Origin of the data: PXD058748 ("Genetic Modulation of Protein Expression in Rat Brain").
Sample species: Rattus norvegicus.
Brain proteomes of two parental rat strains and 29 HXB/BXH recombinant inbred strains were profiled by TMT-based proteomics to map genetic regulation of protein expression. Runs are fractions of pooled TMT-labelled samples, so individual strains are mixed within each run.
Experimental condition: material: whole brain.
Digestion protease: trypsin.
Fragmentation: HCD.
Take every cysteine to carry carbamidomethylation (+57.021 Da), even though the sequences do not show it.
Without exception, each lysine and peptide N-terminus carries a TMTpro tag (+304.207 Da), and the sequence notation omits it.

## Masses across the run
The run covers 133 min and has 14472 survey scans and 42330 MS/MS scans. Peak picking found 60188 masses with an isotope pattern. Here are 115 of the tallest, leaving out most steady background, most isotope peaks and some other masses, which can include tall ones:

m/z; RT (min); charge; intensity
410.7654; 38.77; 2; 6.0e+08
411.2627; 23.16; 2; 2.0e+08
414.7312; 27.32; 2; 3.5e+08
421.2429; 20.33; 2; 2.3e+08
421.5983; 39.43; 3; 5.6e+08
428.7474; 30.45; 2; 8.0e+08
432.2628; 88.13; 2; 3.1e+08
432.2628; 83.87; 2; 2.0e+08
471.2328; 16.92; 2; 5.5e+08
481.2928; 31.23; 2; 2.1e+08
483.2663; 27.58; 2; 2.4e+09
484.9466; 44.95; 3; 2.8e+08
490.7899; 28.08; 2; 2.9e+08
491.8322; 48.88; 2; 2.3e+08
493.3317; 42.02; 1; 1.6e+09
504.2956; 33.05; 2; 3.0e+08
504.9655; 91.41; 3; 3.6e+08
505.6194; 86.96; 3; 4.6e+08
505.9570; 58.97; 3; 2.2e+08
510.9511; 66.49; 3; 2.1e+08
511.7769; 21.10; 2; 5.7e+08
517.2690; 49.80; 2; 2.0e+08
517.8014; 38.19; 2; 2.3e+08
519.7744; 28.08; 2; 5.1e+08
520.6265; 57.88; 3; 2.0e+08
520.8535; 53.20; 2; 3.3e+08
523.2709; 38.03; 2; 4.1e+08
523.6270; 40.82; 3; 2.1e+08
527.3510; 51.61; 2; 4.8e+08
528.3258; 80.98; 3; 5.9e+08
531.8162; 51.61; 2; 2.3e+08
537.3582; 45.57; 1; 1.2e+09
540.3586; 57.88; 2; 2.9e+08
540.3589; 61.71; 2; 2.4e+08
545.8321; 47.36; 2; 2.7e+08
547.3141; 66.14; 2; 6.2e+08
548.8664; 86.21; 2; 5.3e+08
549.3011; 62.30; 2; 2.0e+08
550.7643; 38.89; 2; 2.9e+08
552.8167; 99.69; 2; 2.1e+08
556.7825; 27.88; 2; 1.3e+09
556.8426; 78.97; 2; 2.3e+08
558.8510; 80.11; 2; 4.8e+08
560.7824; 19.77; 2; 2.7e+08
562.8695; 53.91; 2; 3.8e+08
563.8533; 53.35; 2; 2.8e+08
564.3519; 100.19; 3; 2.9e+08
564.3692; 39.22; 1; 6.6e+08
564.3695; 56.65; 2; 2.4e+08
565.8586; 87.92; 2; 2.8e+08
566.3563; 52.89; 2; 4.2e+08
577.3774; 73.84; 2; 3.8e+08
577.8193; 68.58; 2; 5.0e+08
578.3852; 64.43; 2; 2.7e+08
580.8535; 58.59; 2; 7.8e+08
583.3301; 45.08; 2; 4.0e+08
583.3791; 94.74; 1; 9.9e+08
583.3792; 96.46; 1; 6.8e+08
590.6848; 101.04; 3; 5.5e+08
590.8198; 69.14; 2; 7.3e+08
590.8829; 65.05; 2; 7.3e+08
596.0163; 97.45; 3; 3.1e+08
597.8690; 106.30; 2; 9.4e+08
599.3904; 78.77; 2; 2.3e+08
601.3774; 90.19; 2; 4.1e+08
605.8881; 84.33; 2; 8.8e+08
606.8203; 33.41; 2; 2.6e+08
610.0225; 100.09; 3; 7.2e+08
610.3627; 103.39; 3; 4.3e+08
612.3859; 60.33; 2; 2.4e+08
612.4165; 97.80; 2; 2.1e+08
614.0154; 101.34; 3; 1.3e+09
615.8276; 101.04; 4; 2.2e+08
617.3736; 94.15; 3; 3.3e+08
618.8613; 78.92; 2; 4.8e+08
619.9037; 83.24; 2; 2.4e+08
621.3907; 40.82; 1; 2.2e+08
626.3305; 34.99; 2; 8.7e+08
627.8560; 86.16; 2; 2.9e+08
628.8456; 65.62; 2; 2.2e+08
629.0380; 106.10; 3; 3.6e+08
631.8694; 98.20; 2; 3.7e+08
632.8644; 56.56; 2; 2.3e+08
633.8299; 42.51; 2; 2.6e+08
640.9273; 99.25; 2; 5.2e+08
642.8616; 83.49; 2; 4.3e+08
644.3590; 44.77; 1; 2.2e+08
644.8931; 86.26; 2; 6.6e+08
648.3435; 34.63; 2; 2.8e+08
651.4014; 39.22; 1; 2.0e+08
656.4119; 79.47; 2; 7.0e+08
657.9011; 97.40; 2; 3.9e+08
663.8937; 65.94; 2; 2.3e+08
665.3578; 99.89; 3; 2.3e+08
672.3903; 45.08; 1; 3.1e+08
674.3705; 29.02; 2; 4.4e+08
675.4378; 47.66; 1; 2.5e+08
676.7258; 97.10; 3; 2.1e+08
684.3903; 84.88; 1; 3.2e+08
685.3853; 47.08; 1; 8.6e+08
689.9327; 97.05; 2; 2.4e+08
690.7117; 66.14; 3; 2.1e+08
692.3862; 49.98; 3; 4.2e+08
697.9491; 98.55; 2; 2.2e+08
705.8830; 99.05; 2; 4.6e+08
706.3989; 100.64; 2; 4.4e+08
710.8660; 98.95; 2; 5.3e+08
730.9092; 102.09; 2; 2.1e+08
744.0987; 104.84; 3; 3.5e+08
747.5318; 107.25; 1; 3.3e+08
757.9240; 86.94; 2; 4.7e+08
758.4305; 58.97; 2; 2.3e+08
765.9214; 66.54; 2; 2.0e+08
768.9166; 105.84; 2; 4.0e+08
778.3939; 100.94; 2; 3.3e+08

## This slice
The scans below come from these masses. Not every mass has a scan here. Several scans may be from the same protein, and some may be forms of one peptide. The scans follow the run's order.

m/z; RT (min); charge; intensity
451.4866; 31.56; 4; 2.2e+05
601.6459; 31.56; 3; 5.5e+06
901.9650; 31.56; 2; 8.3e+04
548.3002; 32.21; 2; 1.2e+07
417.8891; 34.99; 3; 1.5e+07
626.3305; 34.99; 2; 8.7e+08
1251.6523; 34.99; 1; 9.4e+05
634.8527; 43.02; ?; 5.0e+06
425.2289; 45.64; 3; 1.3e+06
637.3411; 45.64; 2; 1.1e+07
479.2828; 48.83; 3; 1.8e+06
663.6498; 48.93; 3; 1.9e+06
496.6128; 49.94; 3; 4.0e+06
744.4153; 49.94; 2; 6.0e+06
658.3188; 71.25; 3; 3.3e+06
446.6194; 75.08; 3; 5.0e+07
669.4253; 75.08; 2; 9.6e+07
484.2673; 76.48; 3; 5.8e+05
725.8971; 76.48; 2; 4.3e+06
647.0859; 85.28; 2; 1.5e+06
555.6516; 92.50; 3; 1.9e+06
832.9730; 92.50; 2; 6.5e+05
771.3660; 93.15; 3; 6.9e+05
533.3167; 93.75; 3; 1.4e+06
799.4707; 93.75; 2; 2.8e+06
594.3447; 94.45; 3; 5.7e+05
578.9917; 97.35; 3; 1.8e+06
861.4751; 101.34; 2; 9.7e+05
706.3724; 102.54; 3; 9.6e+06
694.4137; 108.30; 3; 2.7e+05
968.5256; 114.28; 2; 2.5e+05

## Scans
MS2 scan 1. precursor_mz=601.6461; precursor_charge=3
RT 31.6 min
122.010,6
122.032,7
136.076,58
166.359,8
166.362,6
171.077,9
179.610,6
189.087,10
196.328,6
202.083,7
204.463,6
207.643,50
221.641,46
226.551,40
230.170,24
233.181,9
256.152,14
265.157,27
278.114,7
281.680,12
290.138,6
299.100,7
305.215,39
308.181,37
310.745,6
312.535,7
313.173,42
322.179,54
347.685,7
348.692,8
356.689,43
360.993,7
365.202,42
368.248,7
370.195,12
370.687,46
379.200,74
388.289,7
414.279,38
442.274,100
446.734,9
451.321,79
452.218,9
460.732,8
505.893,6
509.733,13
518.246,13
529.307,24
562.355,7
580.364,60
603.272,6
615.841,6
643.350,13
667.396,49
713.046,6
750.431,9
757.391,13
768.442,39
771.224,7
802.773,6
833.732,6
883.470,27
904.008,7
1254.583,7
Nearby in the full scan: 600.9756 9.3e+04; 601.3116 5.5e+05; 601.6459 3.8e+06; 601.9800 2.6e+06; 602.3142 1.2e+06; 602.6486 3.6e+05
Interpreted peaks: {"y(1)": 451.321, "y(2)": 580.364, "y(3)": 667.396, "y(4)": 768.442, "y(5)": 883.470, "b(1)": 442.274, "b(1) 2+": 221.641, "b(2)": 529.307, "b(2) 2+": 265.157, "b(3)": 643.350, "b(3) 2+": 322.179, "b(4)": 757.391, "b(4) 2+": 379.200, "b(5) 2+": 460.732, "b(6) 2+": 518.246, "y(2)-H2O": 562.355, "y(2)-H2O 2+": 281.680, "y(4)-H2O": 750.431, "b(2)-H2O 2+": 256.152, "b(3)-H2O 2+": 313.173, "b(4)-H2O 2+": 370.195, "b(4)-NH3 2+": 370.687, "b(5)-NH3 2+": 452.218, "b(6)-NH3 2+": 509.733, "a(1)": 414.279, "internal TS-H2O": 171.077, "internal TS": 189.087, "internal SN": 202.083, "internal NY": 278.114, "Y immonium": 136.076, "cleaved tag": 305.215}
Best match: HSNNYDTSEK (confident)
Protein: Inositol polyphosphate 5-phosphatase K (Inpp5k, Q5XIU8)

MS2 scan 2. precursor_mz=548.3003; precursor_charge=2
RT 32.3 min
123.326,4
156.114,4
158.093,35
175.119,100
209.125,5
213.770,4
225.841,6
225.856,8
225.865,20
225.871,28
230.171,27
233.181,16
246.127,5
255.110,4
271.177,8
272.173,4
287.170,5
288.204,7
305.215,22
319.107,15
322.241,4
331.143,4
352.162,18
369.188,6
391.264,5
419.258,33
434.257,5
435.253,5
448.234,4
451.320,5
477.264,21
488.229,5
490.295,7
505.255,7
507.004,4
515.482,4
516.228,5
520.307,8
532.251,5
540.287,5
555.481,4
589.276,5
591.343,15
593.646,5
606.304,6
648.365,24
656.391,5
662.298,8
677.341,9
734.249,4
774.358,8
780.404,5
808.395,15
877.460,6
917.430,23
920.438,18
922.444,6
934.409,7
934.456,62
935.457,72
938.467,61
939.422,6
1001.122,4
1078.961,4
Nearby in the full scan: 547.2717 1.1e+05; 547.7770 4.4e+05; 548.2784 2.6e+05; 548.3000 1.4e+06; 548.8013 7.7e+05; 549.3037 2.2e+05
Interpreted peaks: {"y(1)": 175.119, "y(2)": 288.204, "y(3)": 448.234, "y(4)": 505.255, "y(5)": 606.304, "y(6)": 677.341, "b(1)": 419.258, "b(2)": 490.295, "b(3)": 591.343, "b(4)": 648.365, "b(5)": 808.395, "y(1)-NH3": 158.093, "y(2)-NH3": 271.177, "y(4)-NH3": 488.229, "y(5)-NH3": 589.276, "a(1)": 391.264, "a(5)": 780.404, "internal TGC": 319.107, "internal GCL": 331.143, "cleaved tag": 305.215}
Best match: NATGCLR (confident)
Protein: Catenin delta 2 (Ctnnd2, F1M787)

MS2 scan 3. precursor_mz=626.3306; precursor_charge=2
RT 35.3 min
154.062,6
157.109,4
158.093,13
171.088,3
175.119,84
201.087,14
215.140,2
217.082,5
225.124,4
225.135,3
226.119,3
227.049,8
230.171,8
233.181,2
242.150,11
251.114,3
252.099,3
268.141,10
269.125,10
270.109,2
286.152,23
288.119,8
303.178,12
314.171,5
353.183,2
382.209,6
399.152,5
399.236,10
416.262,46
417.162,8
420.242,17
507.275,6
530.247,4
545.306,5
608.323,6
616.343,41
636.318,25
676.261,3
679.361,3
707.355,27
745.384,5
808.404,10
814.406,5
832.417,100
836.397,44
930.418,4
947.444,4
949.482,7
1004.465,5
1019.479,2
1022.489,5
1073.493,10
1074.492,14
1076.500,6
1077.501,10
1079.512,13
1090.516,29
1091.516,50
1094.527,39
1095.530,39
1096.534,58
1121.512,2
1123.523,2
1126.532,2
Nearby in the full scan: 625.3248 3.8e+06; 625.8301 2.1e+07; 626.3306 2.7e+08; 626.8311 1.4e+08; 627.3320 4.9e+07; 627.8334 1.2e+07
Interpreted peaks: {"y(1)": 175.119, "y(2)": 303.178, "y(3)": 416.262, "y(4)": 545.306, "y(5)": 616.343, "y(6)": 745.384, "y(7)": 832.417, "b(1)": 420.242, "b(2)": 507.275, "b(3)": 636.318, "b(4)": 707.355, "b(5)": 836.397, "b(6)": 949.482, "y(1)-H2O": 157.109, "y(1)-NH3": 158.093, "y(2)-NH3": 286.152, "y(3)-NH3": 399.236, "y(7)-H2O": 814.406, "a(3)": 608.323, "a(4)": 679.361, "a(5)": 808.404, "internal EA": 201.087, "internal SE": 217.082, "internal LQ": 242.150, "internal SEA-H2O": 270.109, "internal SEA": 288.119, "internal AEL": 314.171, "internal SEAE": 417.162}
Best match: DSEAELQR (confident)
Protein: Septin-7 (Septin7, Q9WVC0)

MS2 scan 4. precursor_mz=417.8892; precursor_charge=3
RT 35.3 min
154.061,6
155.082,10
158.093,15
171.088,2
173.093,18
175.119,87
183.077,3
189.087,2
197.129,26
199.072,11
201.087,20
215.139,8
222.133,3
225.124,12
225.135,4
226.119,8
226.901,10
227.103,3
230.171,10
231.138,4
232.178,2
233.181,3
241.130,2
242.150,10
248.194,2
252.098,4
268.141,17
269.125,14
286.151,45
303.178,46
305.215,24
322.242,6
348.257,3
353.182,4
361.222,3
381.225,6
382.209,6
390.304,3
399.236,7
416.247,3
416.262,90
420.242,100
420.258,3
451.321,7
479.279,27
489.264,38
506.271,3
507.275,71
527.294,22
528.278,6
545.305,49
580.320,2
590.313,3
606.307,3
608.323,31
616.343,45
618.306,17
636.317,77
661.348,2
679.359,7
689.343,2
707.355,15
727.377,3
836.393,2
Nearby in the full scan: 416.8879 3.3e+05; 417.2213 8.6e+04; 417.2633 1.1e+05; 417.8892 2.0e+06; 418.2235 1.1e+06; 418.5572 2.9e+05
The same neutral mass as scan 3, at another charge and at about the same time. The peaks in common include scan 3's b(3), b(4), b(5), y(1), y(2), y(3), y(4) and y(5).
Interpreted peaks: {"y(1)": 175.119, "y(2)": 303.178, "y(3)": 416.262, "y(4)": 545.305, "y(5)": 616.343, "b(1)": 420.242, "b(2)": 507.275, "b(3)": 636.317, "b(4)": 707.355, "b(5)": 836.393, "y(1)-NH3": 158.093, "y(2)-NH3": 286.151, "y(3)-NH3": 399.236, "y(4)-H2O": 527.294, "y(4)-NH3": 528.278, "y(6)-H2O": 727.377, "b(2)-H2O": 489.264, "b(3)-H2O": 618.306, "b(4)-H2O": 689.343, "a(2)": 479.279, "a(3)": 608.323, "a(4)": 679.359, "internal EA-CO": 173.093, "internal EA-H2O": 183.077, "internal EA": 201.087, "internal LQ": 242.150, "cleaved tag": 305.215}
Best match: DSEAELQR (confident)
Protein: Septin-7 (Septin7, Q9WVC0)

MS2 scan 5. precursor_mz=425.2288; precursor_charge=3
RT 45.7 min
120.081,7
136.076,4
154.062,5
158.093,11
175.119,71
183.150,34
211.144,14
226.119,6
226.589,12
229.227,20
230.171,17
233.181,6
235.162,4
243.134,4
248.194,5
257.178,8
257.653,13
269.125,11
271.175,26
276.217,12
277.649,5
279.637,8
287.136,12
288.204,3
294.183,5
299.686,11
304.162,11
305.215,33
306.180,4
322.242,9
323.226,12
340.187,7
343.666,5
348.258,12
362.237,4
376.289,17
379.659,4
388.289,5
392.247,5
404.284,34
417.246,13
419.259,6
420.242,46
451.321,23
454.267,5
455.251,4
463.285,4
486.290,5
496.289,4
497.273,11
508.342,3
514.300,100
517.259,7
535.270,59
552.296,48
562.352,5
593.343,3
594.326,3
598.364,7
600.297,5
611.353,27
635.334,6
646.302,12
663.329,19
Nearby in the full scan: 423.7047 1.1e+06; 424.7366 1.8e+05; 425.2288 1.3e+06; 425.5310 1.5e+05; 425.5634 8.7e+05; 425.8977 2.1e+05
Interpreted peaks: {"y(1)": 175.119, "y(2)": 304.162, "y(3)": 417.246, "y(4)": 514.300, "y(4) 2+": 257.653, "y(5)": 611.353, "y(5) 2+": 306.180, "b(1)": 420.242, "b(2)": 535.270, "b(3)": 663.329, "y(1)-NH3": 158.093, "y(2)-NH3": 287.136, "y(4)-H2O": 496.289, "y(4)-NH3": 497.273, "y(5)-H2O": 593.343, "y(5)-NH3": 594.326, "b(2)-H2O": 517.259, "b(3)-NH3": 646.302, "a(1)": 392.247, "a(3)": 635.334, "internal PI-CO": 183.150, "internal PI": 211.144, "internal QP": 226.119, "internal IE": 243.134, "internal PIE": 340.187, "cleaved tag": 305.215}
Best match: DDQPPIER (confident)
Protein: ubiquitinyl hydrolase 1 (Usp11, A0A8L2QN44)

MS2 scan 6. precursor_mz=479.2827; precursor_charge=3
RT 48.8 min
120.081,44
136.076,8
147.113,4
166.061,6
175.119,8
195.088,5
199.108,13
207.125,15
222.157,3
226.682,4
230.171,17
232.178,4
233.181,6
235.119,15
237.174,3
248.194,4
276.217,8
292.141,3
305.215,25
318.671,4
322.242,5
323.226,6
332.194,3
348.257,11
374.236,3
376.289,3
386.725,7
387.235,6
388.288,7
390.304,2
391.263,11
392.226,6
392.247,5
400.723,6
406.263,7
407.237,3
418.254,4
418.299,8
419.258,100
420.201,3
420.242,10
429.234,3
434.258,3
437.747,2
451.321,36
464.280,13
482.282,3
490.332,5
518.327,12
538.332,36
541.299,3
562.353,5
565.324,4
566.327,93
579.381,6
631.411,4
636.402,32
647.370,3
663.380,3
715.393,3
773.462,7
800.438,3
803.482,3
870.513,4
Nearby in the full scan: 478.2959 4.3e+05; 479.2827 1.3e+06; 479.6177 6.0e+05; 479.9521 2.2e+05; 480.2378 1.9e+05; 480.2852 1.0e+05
Interpreted peaks: {"y(1)": 451.321, "y(2)": 579.381, "y(3)": 636.402, "y(4)": 773.462, "y(4) 2+": 387.235, "y(5)": 870.513, "b(1)": 419.258, "b(2)": 566.327, "b(3)": 663.380, "b(4)": 800.438, "b(4) 2+": 400.723, "b(5) 2+": 429.234, "y(2)-NH3": 562.353, "a(1)": 391.263, "a(2)": 538.332, "internal HG": 195.088, "internal PH-CO": 207.125, "internal PH": 235.119, "internal PHG": 292.141, "internal PHGQ": 420.201, "F immonium": 120.081, "cleaved tag": 305.215}
Best match: NFPHGQK (confident)
Protein: RNA helicase (Rig1, A0A8I6GKW7)

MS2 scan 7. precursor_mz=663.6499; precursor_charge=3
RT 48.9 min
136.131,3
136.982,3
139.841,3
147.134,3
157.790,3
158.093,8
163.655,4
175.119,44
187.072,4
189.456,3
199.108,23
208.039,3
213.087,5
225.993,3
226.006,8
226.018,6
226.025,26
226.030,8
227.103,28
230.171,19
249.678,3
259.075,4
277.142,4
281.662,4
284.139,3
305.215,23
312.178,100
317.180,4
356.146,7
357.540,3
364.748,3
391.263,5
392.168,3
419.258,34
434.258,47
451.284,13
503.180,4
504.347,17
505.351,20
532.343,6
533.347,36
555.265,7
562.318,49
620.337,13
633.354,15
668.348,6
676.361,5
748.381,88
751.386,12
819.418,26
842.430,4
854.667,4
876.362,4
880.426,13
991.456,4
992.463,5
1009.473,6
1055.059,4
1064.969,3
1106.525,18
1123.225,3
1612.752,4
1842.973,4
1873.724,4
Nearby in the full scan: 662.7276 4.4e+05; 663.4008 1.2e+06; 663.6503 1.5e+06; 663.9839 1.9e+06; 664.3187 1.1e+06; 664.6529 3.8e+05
Interpreted peaks: {"y(1)": 175.119, "y(2)": 312.178, "y(4)": 555.265, "y(5)": 668.348, "b(1)": 434.258, "b(2)": 562.318, "b(3)": 633.354, "b(4)": 748.381, "b(5)": 819.418, "y(1)-NH3": 158.093, "y(6)-CH4SO": 751.386, "y(7)-CH4SO": 880.426, "y(8)-CH4SO": 1009.473, "y(9)-CH4SO": 1106.525, "internal AD": 187.072, "internal PE-CO": 199.108, "internal PE": 227.103, "internal PEE": 356.146, "internal PEEM[Oxidation]": 503.180, "cleaved tag": 305.215}
Best match: EQADAPEEM[Oxidation]LQDHR (confident)
Protein: Receptor-type tyrosine-protein phosphatase N2 (Ptprn2, Q63475)

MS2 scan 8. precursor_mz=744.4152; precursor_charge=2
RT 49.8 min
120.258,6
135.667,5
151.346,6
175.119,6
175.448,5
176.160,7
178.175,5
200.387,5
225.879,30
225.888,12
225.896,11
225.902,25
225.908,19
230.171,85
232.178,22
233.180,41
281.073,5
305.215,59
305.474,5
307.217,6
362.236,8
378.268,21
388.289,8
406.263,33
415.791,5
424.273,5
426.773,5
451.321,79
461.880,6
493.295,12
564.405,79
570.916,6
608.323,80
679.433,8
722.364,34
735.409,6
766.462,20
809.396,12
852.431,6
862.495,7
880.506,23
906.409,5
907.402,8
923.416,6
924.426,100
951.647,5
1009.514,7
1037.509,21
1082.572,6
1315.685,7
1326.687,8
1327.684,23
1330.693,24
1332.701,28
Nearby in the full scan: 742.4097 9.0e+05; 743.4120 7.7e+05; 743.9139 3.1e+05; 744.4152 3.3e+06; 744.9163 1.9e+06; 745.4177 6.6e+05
Interpreted peaks: {"y(1)": 451.321, "y(2)": 564.405, "y(3)": 679.433, "y(4)": 766.462, "y(5)": 880.506, "y(7)": 1082.572, "b(1)": 406.263, "b(2)": 493.295, "b(3)": 608.323, "b(4)": 722.364, "b(5)": 809.396, "b(6)": 924.426, "b(7)": 1037.509, "y(5)-H2O": 862.495, "b(6)-H2O": 906.409, "b(6)-NH3": 907.402, "a(1)": 378.268, "a(7)": 1009.514, "precursor-H2O 2+": 735.409, "cleaved tag": 305.215}
Best match: TSDNSDIK (confident)
Protein: Leucine-rich repeat-containing protein 7 (Lrrc7, P70587)

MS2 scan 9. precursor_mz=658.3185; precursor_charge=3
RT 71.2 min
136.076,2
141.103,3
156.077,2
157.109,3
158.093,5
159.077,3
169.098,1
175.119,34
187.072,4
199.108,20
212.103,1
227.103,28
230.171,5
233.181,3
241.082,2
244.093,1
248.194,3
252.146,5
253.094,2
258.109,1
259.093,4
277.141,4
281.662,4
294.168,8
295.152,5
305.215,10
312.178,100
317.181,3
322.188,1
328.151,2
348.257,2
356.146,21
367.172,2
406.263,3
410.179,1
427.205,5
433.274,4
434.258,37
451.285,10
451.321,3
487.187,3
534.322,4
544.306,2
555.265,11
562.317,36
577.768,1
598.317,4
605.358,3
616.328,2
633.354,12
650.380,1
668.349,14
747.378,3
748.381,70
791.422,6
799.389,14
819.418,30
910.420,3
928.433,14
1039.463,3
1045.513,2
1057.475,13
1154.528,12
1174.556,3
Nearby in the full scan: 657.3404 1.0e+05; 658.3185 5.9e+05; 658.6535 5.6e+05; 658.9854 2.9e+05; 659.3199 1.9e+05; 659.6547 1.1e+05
Relative to scan 7, this peptide measures about 15.99 Da lighter. Recurring here: that scan's b(2), b(3), b(4), b(5), y(1), y(2), y(4) and y(5).
Interpreted peaks: {"y(1)": 175.119, "y(2)": 312.178, "y(3)": 427.205, "y(4)": 555.265, "y(5)": 668.349, "y(6)": 799.389, "y(7)": 928.433, "y(8)": 1057.475, "y(9)": 1154.528, "y(9) 2+": 577.768, "b(1)": 434.258, "b(2)": 562.317, "b(3)": 633.354, "b(4)": 748.381, "b(5)": 819.418, "b(7)": 1045.513, "b(8)": 1174.556, "y(1)-H2O": 157.109, "y(1)-NH3": 158.093, "y(2)-H2O": 294.168, "y(2)-NH3": 295.152, "y(3)-NH3": 410.179, "y(7)-H2O": 910.420, "y(8)-H2O": 1039.463, "b(2)-H2O": 544.306, "b(3)-NH3": 616.328, "a(1)": 406.263, "a(2)": 534.322, "a(3)": 605.358, "a(5)": 791.422, "internal AP-CO": 141.103, "internal AD-CO": 159.077, "internal AP": 169.098, "internal AD": 187.072, "internal PE-CO": 199.108, "internal PE": 227.103, "internal EE-H2O": 241.082, "internal QD": 244.093, "internal DH": 253.094, "internal ADA": 258.109, "internal EE": 259.093, "internal PEE": 356.146, "internal PEEM": 487.187, "cleaved tag": 305.215}
Best match: EQADAPEEMLQDHR (confident)
Protein: Receptor-type tyrosine-protein phosphatase N2 (Ptprn2, Q63475)

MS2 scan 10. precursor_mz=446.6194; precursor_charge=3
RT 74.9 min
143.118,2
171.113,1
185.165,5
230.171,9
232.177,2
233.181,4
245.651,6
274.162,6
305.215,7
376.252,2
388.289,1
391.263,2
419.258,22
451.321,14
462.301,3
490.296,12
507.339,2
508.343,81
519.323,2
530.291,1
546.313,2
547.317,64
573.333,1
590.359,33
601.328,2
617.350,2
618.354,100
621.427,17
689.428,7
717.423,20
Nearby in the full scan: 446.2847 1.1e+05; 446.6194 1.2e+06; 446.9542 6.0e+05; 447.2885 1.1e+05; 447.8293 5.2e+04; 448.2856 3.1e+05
Interpreted peaks: {"y(1)": 451.321, "y(2)": 508.343, "y(3)": 621.427, "b(1)": 419.258, "b(2)": 490.296, "b(3)": 547.317, "b(4)": 618.354, "b(5)": 717.423, "b(3)-NH3": 530.291, "b(4)-NH3": 601.328, "a(1)": 391.263, "a(2)": 462.301, "a(3)": 519.323, "a(4)": 590.359, "a(5)": 689.428, "internal AV-CO": 143.118, "internal AV": 171.113, "cleaved tag": 305.215}
Best match: NAGAVIGK (confident)
Protein: Heterogeneous nuclear ribonucleoprotein K (Hnrnpk, P61980)

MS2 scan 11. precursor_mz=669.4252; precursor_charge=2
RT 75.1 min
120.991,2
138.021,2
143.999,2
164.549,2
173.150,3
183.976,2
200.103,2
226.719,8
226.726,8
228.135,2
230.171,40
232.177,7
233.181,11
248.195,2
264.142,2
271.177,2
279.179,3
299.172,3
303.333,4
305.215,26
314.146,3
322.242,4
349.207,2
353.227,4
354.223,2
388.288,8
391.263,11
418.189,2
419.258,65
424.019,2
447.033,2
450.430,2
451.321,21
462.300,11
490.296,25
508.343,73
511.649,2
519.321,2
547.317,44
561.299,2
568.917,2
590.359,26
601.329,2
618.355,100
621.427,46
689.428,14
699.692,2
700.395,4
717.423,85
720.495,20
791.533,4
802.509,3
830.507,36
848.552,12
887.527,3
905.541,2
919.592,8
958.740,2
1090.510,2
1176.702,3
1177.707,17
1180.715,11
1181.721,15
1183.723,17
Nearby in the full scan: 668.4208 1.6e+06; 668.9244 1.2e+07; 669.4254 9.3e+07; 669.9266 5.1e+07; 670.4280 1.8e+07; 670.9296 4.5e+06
Same neutral mass as scan 10, in a different charge state and at about the same time. Recurring here: scan 10's b(1), b(2), b(3), b(4), b(5), y(1), y(2) and y(3).
Interpreted peaks: {"y(1)": 451.321, "y(2)": 508.343, "y(3)": 621.427, "y(4)": 720.495, "y(5)": 791.533, "y(6)": 848.552, "y(7)": 919.592, "b(1)": 419.258, "b(2)": 490.296, "b(3)": 547.317, "b(4)": 618.355, "b(5)": 717.423, "b(6)": 830.507, "b(7)": 887.527, "b(4)-NH3": 601.329, "b(5)-NH3": 700.395, "a(1)": 391.263, "a(2)": 462.300, "a(3)": 519.321, "a(4)": 590.359, "a(5)": 689.428, "a(6)": 802.509, "internal AGA": 200.103, "internal GAV": 228.135, "internal AGAV": 299.172, "cleaved tag": 305.215}
Best match: NAGAVIGK (confident)
Protein: Heterogeneous nuclear ribonucleoprotein K (Hnrnpk, P61980)

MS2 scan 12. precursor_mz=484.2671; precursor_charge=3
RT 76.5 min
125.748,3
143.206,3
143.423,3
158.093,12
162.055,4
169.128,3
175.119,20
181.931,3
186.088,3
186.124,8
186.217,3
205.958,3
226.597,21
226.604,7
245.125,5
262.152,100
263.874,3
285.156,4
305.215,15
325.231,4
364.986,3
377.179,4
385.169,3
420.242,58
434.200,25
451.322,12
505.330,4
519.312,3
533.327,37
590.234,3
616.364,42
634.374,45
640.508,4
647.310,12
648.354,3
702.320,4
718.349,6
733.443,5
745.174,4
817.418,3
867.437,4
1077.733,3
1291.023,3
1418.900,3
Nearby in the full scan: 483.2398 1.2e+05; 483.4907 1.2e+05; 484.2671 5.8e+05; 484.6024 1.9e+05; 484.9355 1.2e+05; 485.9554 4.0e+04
Interpreted peaks: {"y(1)": 175.119, "y(2)": 262.152, "y(3)": 377.179, "y(4)": 434.200, "y(6)": 647.310, "y(7)": 718.349, "y(8)": 817.418, "b(1)": 420.242, "b(2)": 533.327, "b(3)": 634.374, "b(4)": 733.443, "y(1)-NH3": 158.093, "y(2)-NH3": 245.125, "b(3)-H2O": 616.364, "a(2)": 505.330, "internal AN": 186.088, "internal VAN": 285.156, "cleaved tag": 305.215}
Best match: DLTVANVGDSR (confident)
Protein: Protein phosphatase 1L (Ppm1l, A6J5N2)

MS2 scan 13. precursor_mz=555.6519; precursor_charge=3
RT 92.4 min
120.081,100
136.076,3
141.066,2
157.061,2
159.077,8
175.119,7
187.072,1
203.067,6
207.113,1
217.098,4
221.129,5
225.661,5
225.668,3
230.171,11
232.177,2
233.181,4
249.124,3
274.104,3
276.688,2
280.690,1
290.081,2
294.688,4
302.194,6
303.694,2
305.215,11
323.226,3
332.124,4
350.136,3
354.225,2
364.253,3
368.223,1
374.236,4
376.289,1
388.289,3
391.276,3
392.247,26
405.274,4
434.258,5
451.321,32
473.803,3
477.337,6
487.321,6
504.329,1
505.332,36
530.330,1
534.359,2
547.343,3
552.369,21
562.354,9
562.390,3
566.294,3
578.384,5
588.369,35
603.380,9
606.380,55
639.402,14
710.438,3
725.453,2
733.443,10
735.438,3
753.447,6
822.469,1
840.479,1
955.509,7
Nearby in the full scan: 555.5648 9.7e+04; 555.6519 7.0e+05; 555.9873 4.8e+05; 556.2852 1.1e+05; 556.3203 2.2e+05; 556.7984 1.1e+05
Interpreted peaks: {"y(1)": 451.321, "y(2)": 552.369, "y(2) 2+": 276.688, "y(3)": 639.402, "y(4)": 710.438, "b(1)": 392.247, "b(2)": 505.332, "b(3)": 606.380, "b(4)": 753.447, "b(5)": 840.479, "b(6)": 955.509, "y(2)-H2O": 534.359, "b(2)-H2O": 487.321, "b(3)-H2O": 588.369, "b(4)-H2O": 735.438, "b(5)-H2O": 822.469, "a(1)": 364.253, "a(2)": 477.337, "a(3)": 578.384, "a(4)": 725.453, "internal AS-H2O": 141.066, "internal AS": 159.077, "internal DA": 187.072, "internal SD": 203.067, "internal TF-CO": 221.129, "internal TF": 249.124, "internal SDA": 274.104, "internal FSD-H2O": 332.124, "internal FSD": 350.136, "F immonium": 120.081, "cleaved tag": 305.215}
Best match: SLTFSDASTK (confident)
Protein: Metabotropic glutamate receptor 1 (Grm1, P23385)

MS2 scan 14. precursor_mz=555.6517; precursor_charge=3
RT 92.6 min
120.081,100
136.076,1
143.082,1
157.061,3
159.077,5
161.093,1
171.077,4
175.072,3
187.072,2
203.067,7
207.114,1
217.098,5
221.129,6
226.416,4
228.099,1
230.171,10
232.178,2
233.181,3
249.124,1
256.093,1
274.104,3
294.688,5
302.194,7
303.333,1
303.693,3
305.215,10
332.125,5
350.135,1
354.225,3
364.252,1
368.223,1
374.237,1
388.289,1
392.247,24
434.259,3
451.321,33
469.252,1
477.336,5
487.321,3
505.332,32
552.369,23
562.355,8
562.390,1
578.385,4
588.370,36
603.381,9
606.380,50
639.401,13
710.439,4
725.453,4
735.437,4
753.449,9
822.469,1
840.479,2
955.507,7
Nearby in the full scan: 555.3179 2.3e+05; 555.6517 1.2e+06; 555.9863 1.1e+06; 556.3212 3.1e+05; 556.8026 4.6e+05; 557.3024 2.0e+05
The same precursor as scan 13 and at about the same time. Recurring here: scan 13's b(3), b(4), b(5), b(6), y(1), y(2), y(3) and y(4).
Interpreted peaks: {"y(1)": 451.321, "y(2)": 552.369, "y(3)": 639.401, "y(4)": 710.439, "b(1)": 392.247, "b(2)": 505.332, "b(3)": 606.380, "b(4)": 753.449, "b(5)": 840.479, "b(6)": 955.507, "b(2)-H2O": 487.321, "b(3)-H2O": 588.370, "b(4)-H2O": 735.437, "b(5)-H2O": 822.469, "a(1)": 364.252, "a(2)": 477.336, "a(3)": 578.385, "a(4)": 725.453, "internal AS": 159.077, "internal SD-CO": 175.072, "internal DA": 187.072, "internal SD": 203.067, "internal TF-CO": 221.129, "internal TF": 249.124, "internal SDA-H2O": 256.093, "internal SDA": 274.104, "internal FSD-H2O": 332.125, "internal FSD": 350.135, "F immonium": 120.081, "cleaved tag": 305.215}
Best match: SLTFSDASTK (confident)
Protein: Metabotropic glutamate receptor 1 (Grm1, P23385)

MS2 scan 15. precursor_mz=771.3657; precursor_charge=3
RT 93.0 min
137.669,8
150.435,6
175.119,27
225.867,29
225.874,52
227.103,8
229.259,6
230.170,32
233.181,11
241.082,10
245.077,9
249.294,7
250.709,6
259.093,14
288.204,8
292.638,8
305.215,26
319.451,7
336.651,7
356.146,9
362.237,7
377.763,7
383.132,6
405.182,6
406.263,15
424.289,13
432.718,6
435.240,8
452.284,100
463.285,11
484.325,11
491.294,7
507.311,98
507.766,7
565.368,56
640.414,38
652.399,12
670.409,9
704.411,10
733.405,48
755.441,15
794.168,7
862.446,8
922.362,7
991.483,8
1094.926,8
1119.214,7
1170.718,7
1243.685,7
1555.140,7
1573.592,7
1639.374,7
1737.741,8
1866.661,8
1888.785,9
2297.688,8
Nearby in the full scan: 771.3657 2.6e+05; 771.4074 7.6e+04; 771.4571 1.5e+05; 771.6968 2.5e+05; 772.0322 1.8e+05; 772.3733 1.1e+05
Interpreted peaks: {"y(1)": 175.119, "y(2)": 288.204, "y(3)": 435.240, "y(6)": 704.411, "b(1)": 406.263, "b(2)": 507.311, "b(4)": 733.405, "b(5)": 862.446, "b(6)": 991.483, "y(4)-CH4SO": 484.325, "y(6)-CH4SO": 640.414, "y(7)-CH4SO": 755.441, "internal PEE": 356.146, "cleaved tag": 305.215}
Best match: TTPEEEEEDEDGVIM[Oxidation]IR (confident)
Protein: Sodium/hydrogen exchanger 1 (Slc9a1, P26431)

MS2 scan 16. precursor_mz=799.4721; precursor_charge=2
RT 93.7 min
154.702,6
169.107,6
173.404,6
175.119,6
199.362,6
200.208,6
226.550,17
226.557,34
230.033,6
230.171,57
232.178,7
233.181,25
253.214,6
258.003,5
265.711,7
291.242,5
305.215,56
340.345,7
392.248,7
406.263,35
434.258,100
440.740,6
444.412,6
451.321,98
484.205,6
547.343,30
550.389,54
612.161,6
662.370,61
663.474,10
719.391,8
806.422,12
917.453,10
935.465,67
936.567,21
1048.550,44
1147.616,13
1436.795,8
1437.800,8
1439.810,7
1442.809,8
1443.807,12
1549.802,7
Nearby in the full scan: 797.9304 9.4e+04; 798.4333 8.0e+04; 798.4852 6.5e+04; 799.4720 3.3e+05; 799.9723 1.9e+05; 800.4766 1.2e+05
Interpreted peaks: {"y(1)": 451.321, "y(2)": 550.389, "y(3)": 663.474, "y(6)": 936.567, "b(1)": 434.258, "b(2)": 547.343, "b(3)": 662.370, "b(4)": 719.391, "b(5)": 806.422, "b(6)": 935.465, "b(7)": 1048.550, "b(8)": 1147.616, "b(6)-H2O": 917.453, "a(1)": 406.263, "cleaved tag": 305.215}
Best match: EIDGSEIVK (confident)
Protein: Dedicator of cytokinesis protein 4 (Dock4, A0A8I5ZNR8)

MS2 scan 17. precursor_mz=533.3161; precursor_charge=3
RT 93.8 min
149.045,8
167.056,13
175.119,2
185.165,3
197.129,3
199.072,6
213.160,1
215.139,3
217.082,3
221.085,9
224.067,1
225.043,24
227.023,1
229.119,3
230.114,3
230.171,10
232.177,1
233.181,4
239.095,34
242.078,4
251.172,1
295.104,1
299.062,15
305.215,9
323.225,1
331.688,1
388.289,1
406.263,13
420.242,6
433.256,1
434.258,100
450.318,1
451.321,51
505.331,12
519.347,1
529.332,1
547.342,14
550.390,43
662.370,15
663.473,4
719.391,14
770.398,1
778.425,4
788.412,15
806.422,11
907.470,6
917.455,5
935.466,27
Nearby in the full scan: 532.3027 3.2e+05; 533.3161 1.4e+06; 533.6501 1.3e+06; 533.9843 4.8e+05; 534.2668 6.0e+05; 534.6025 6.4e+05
The same neutral mass as scan 16, in a different charge state and at about the same time. Shared peaks include that scan's b(2), b(3), b(4), b(5), b(6), y(1), y(2) and y(3).
Interpreted peaks: {"y(1)": 451.321, "y(2)": 550.390, "y(3)": 663.473, "b(1)": 434.258, "b(2)": 547.342, "b(3)": 662.370, "b(4)": 719.391, "b(5)": 806.422, "b(6)": 935.466, "b(2)-H2O": 529.332, "b(5)-H2O": 788.412, "b(6)-H2O": 917.455, "a(1)": 406.263, "a(2)": 519.347, "a(5)": 778.425, "a(6)": 907.470, "internal IV-CO": 185.165, "internal SE-H2O": 199.072, "internal IV": 213.160, "internal SE": 217.082, "internal ID": 229.119, "cleaved tag": 305.215}
Best match: EIDGSEIVK (confident)
Protein: Dedicator of cytokinesis protein 4 (Dock4, A0A8I5ZNR8)

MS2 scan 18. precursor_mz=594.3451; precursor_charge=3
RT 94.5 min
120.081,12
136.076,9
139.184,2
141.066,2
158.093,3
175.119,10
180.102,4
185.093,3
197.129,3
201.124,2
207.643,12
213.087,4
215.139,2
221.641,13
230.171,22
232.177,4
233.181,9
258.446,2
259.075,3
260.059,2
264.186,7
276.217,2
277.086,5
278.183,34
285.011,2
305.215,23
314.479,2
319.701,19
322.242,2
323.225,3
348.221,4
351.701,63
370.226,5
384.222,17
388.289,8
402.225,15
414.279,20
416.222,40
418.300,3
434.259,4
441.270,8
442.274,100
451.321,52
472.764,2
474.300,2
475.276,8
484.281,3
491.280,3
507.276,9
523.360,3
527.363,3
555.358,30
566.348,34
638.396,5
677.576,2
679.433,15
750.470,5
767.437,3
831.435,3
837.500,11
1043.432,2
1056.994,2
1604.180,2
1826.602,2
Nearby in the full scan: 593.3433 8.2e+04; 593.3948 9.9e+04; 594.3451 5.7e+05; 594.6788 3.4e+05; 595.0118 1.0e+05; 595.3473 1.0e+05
Interpreted peaks: {"y(1)": 451.321, "y(2)": 566.348, "y(3)": 679.433, "y(4)": 750.470, "y(5)": 837.500, "b(1)": 442.274, "b(1) 2+": 221.641, "b(2)": 555.358, "b(2) 2+": 278.183, "b(3) 2+": 351.701, "b(4)": 831.435, "b(4) 2+": 416.222, "b(5) 2+": 472.764, "b(3)-CH4SO": 638.396, "b(4)-CH4SO": 767.437, "b(6)-H2O 2+": 507.276, "a(1)": 414.279, "a(2)": 527.363, "internal LS": 201.124, "internal M[Oxidation]E-H2O": 259.075, "internal M[Oxidation]E": 277.086, "cleaved tag": 305.215}
Best match: HLM[Oxidation]ELSALDK (confident)
Protein: ATP-dependent DNA/RNA helicase DHX36 (Dhx36, D4A2Z8)

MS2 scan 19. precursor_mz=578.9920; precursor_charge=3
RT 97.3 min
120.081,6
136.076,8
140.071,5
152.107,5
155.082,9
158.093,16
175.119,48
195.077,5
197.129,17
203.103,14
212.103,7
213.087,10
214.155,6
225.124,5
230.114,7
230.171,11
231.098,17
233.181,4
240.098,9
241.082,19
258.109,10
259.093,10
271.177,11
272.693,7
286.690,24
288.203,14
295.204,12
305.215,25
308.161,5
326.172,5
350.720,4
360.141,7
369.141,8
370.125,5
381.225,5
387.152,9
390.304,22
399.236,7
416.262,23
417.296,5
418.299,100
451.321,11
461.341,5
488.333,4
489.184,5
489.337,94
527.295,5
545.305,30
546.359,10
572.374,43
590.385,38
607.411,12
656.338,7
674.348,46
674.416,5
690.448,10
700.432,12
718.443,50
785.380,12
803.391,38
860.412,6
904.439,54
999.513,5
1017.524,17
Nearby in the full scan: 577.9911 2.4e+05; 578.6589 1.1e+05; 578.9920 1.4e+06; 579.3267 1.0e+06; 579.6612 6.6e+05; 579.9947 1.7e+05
Interpreted peaks: {"y(1)": 175.119, "y(2)": 288.203, "y(3)": 416.262, "y(4)": 545.305, "y(5)": 674.348, "y(6)": 803.391, "y(7)": 904.439, "y(8)": 1017.524, "b(1)": 418.299, "b(2)": 489.337, "b(3)": 590.385, "b(4)": 718.443, "y(1)-NH3": 158.093, "y(2)-NH3": 271.177, "y(3)-NH3": 399.236, "y(4)-H2O": 527.295, "y(5)-H2O": 656.338, "y(6)-H2O": 785.380, "y(8)-H2O": 999.513, "b(3)-H2O": 572.374, "b(4)-H2O": 700.432, "a(1)": 390.304, "a(2)": 461.341, "a(4)": 690.448, "internal TE-CO": 203.103, "internal TQ-H2O": 212.103, "internal TE-H2O": 213.087, "internal TQ": 230.114, "internal TE": 231.098, "internal EQ-H2O": 240.098, "internal EE-H2O": 241.082, "internal EQ": 258.109, "internal EE": 259.093, "internal TEE": 360.141, "internal EEQ-H2O": 369.141, "internal EEQ": 387.152, "internal TEEE": 489.184, "cleaved tag": 305.215}
Best match: LATQLTEEEQIR (confident)
Protein: RING finger protein 11 (Rnf11, A6JYZ1)

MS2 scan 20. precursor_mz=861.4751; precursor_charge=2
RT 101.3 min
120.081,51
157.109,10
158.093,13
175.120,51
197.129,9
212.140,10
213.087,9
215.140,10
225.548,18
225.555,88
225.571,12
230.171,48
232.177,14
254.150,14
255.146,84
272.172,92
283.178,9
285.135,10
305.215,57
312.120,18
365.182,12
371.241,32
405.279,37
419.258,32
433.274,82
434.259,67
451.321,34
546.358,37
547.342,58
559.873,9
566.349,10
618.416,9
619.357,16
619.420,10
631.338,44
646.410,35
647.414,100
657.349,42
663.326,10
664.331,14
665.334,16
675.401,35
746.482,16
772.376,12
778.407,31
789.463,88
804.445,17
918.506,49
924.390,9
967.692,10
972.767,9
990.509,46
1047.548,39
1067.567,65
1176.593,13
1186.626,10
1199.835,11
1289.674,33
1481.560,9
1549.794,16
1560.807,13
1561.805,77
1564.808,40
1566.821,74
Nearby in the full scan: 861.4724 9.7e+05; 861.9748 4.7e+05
Interpreted peaks: {"y(1)": 175.120, "y(2)": 272.172, "y(3)": 371.241, "y(5)": 619.357, "y(7)": 789.463, "y(8)": 918.506, "y(9)": 1047.548, "y(10)": 1176.593, "y(11)": 1289.674, "b(1)": 433.274, "b(2)": 546.358, "b(3)": 675.401, "b(4)": 804.445, "b(6)": 990.509, "y(1)-H2O": 157.109, "y(1)-NH3": 158.093, "y(2)-NH3": 255.146, "b(8)-H2O": 1186.626, "a(1)": 405.279, "internal VP": 197.129, "internal IT": 215.140, "F immonium": 120.081, "cleaved tag": 305.215}
Best match: QLEEEGITFVPR (confident)
Protein: SEC14-like protein 1 (Sec14l1, A6HL08)

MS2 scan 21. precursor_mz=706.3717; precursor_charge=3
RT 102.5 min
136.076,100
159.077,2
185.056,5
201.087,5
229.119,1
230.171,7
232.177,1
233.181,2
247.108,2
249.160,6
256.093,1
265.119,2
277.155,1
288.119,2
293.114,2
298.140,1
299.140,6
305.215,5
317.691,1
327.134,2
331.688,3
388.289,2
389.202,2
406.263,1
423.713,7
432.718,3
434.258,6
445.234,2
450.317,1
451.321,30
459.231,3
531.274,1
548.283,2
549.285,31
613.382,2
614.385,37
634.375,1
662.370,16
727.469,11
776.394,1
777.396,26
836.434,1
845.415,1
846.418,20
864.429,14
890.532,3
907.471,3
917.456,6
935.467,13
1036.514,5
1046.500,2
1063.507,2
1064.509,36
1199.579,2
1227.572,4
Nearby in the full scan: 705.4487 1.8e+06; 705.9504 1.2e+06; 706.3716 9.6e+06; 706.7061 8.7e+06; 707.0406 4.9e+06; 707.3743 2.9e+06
Interpreted peaks: {"y(1)": 451.321, "y(2)": 614.385, "y(3)": 727.469, "y(4)": 890.532, "b(1)": 434.258, "b(2)": 549.285, "b(3)": 662.370, "b(4)": 777.396, "b(5)": 864.429, "b(6)": 935.467, "b(7)": 1064.509, "b(8)": 1227.572, "y(10)-NH3 2+": 776.394, "b(2)-H2O": 531.274, "b(5)-H2O": 846.418, "b(6)-H2O": 917.456, "b(7)-H2O": 1046.500, "a(1)": 406.263, "a(3)": 634.375, "a(5)": 836.434, "a(6)": 907.471, "a(7)": 1036.514, "a(8)": 1199.579, "internal SA": 159.077, "internal AE": 201.087, "internal DI": 229.119, "internal YL-CO": 249.160, "internal EY-CO": 265.119, "internal YL": 277.155, "internal SAE": 288.119, "internal EY": 293.114, "internal YY-CO": 299.140, "internal YY": 327.134, "Y immonium": 136.076, "cleaved tag": 305.215}
Best match: EDIDSAEYYLYK (confident)
Protein: Small ribosomal subunit protein mS27 (Mrps27, D4A3E8)

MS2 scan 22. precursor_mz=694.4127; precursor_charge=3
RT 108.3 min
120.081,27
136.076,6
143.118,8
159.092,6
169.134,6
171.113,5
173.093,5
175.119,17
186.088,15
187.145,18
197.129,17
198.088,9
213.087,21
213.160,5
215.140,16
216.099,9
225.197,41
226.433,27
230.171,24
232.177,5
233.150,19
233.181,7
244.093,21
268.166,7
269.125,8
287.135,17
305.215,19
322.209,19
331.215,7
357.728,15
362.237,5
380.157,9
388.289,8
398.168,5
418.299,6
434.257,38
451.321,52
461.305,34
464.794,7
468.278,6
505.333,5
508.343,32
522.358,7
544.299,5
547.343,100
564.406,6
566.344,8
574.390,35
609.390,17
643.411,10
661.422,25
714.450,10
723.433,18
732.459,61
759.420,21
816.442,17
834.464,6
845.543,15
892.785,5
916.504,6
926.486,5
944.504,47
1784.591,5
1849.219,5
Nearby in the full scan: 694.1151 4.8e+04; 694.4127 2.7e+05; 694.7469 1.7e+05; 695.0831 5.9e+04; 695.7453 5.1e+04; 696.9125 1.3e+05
Interpreted peaks: {"y(1)": 451.321, "y(2)": 508.343, "y(3)": 609.390, "y(4)": 723.433, "b(1)": 362.237, "b(2)": 461.305, "b(3)": 574.390, "b(4)": 661.422, "b(5)": 732.459, "b(6)": 845.543, "y(5)-NH3": 834.464, "b(4)-H2O": 643.411, "b(5)-H2O": 714.450, "internal TNA-H2O": 269.125, "internal TNA": 287.135, "cleaved tag": 305.215}
Best match: GVLSALTNAVQNTGK (confident)
Protein: Family with sequence similarity 114, member A1 (Fam114a1, A0A8I5ZXD6)

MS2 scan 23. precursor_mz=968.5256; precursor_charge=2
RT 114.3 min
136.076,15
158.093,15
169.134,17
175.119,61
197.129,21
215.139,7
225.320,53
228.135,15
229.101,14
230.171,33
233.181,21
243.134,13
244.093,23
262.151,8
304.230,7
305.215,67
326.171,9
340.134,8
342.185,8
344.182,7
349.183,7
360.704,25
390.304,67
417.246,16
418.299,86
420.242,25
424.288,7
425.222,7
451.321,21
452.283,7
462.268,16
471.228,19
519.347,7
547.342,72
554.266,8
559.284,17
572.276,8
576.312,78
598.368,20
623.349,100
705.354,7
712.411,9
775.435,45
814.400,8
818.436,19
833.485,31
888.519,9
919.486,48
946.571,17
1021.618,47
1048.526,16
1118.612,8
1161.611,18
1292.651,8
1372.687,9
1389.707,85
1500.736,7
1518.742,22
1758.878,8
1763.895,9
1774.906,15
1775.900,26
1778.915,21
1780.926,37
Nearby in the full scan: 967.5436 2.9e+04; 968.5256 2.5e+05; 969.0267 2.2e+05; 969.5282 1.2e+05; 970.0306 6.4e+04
Interpreted peaks: {"y(1)": 175.119, "y(2)": 262.151, "y(3)": 349.183, "y(4)": 462.268, "y(5)": 576.312, "y(6)": 705.354, "y(7)": 818.436, "y(8)": 919.486, "y(9)": 1048.526, "y(10)": 1161.611, "y(11)": 1292.651, "y(12)": 1389.707, "y(13)": 1518.742, "b(1)": 418.299, "b(2)": 547.342, "b(4)": 775.435, "b(5)": 888.519, "b(7)": 1118.612, "y(1)-NH3": 158.093, "y(5)-NH3": 559.284, "y(12)-NH3": 1372.687, "y(13)-H2O": 1500.736, "a(1)": 390.304, "a(2)": 519.347, "internal TL-H2O": 197.129, "internal TL": 215.139, "internal NL": 228.135, "internal PM": 229.101, "internal LE": 243.134, "internal EN": 244.093, "internal LET-H2O": 326.171, "internal PML": 342.185, "internal LET": 344.182, "internal EPML": 471.228, "internal PMLET": 572.276, "cleaved tag": 305.215}
Best match: IEPMLETLENLSSR (confident)
Protein: Microtubule-actin cross-linking factor 1 (Macf1, D3ZHV2)
Further peaks fit a co-eluting peptide: FGNPLLVQDVESYDPVLNPVLNR/3 at m/z 968.20, with y(5) 598.368, b(3) 623.349, y(6) 712.411, b(5) 833.485, b(6) 946.571, y(9) 1021.618

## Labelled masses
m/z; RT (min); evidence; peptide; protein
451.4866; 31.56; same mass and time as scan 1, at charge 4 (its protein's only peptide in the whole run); HSNNYDTSEK; Inpp5k (rests on one peptide)
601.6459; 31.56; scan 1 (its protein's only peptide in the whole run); HSNNYDTSEK; Inpp5k (rests on one peptide)
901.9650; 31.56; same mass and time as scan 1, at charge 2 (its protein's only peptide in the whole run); HSNNYDTSEK; Inpp5k (rests on one peptide)
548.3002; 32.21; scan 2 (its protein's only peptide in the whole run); NATGCLR; Ctnnd2 (rests on one peptide)
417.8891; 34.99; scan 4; DSEAELQR; Septin7
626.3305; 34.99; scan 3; DSEAELQR; Septin7
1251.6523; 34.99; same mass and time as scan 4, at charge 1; DSEAELQR; Septin7
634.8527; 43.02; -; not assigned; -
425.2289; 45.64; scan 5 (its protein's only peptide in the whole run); DDQPPIER; Usp11 (rests on one peptide)
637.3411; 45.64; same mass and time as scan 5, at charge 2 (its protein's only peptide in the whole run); DDQPPIER; Usp11 (rests on one peptide)
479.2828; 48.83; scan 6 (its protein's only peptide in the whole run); NFPHGQK; Rig1 (rests on one peptide)
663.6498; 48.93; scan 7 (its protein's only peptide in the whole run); EQADAPEEM[Oxidation]LQDHR; Ptprn2 (rests on one peptide)
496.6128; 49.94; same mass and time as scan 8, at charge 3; TSDNSDIK; Lrrc7
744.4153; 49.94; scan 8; TSDNSDIK; Lrrc7
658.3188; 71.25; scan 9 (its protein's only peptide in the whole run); EQADAPEEMLQDHR; Ptprn2 (rests on one peptide)
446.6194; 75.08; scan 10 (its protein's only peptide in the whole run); NAGAVIGK; Hnrnpk (rests on one peptide)
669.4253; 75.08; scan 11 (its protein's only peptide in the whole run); NAGAVIGK; Hnrnpk (rests on one peptide)
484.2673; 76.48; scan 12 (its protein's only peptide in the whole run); DLTVANVGDSR; Ppm1l (rests on one peptide)
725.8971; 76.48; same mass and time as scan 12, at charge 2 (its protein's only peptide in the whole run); DLTVANVGDSR; Ppm1l (rests on one peptide)
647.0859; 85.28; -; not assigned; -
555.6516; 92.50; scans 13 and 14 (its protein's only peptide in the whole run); SLTFSDASTK; Grm1 (rests on one peptide)
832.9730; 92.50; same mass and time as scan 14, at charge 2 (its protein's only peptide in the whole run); SLTFSDASTK; Grm1 (rests on one peptide)
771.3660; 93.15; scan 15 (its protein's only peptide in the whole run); TTPEEEEEDEDGVIM[Oxidation]IR; Slc9a1 (rests on one peptide)
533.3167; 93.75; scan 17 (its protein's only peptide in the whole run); EIDGSEIVK; Dock4 (rests on one peptide)
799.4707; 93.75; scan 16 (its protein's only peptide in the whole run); EIDGSEIVK; Dock4 (rests on one peptide)
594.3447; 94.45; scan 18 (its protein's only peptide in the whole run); HLM[Oxidation]ELSALDK; Dhx36 (rests on one peptide)
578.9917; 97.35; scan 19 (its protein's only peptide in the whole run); LATQLTEEEQIR; Rnf11 (rests on one peptide)
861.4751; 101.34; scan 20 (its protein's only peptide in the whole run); QLEEEGITFVPR; Sec14l1 (rests on one peptide)
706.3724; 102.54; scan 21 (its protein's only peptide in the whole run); EDIDSAEYYLYK; Mrps27 (rests on one peptide)
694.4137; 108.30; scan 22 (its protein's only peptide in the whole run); GVLSALTNAVQNTGK; Fam114a1 (rests on one peptide)
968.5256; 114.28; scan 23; IEPMLETLENLSSR; Macf1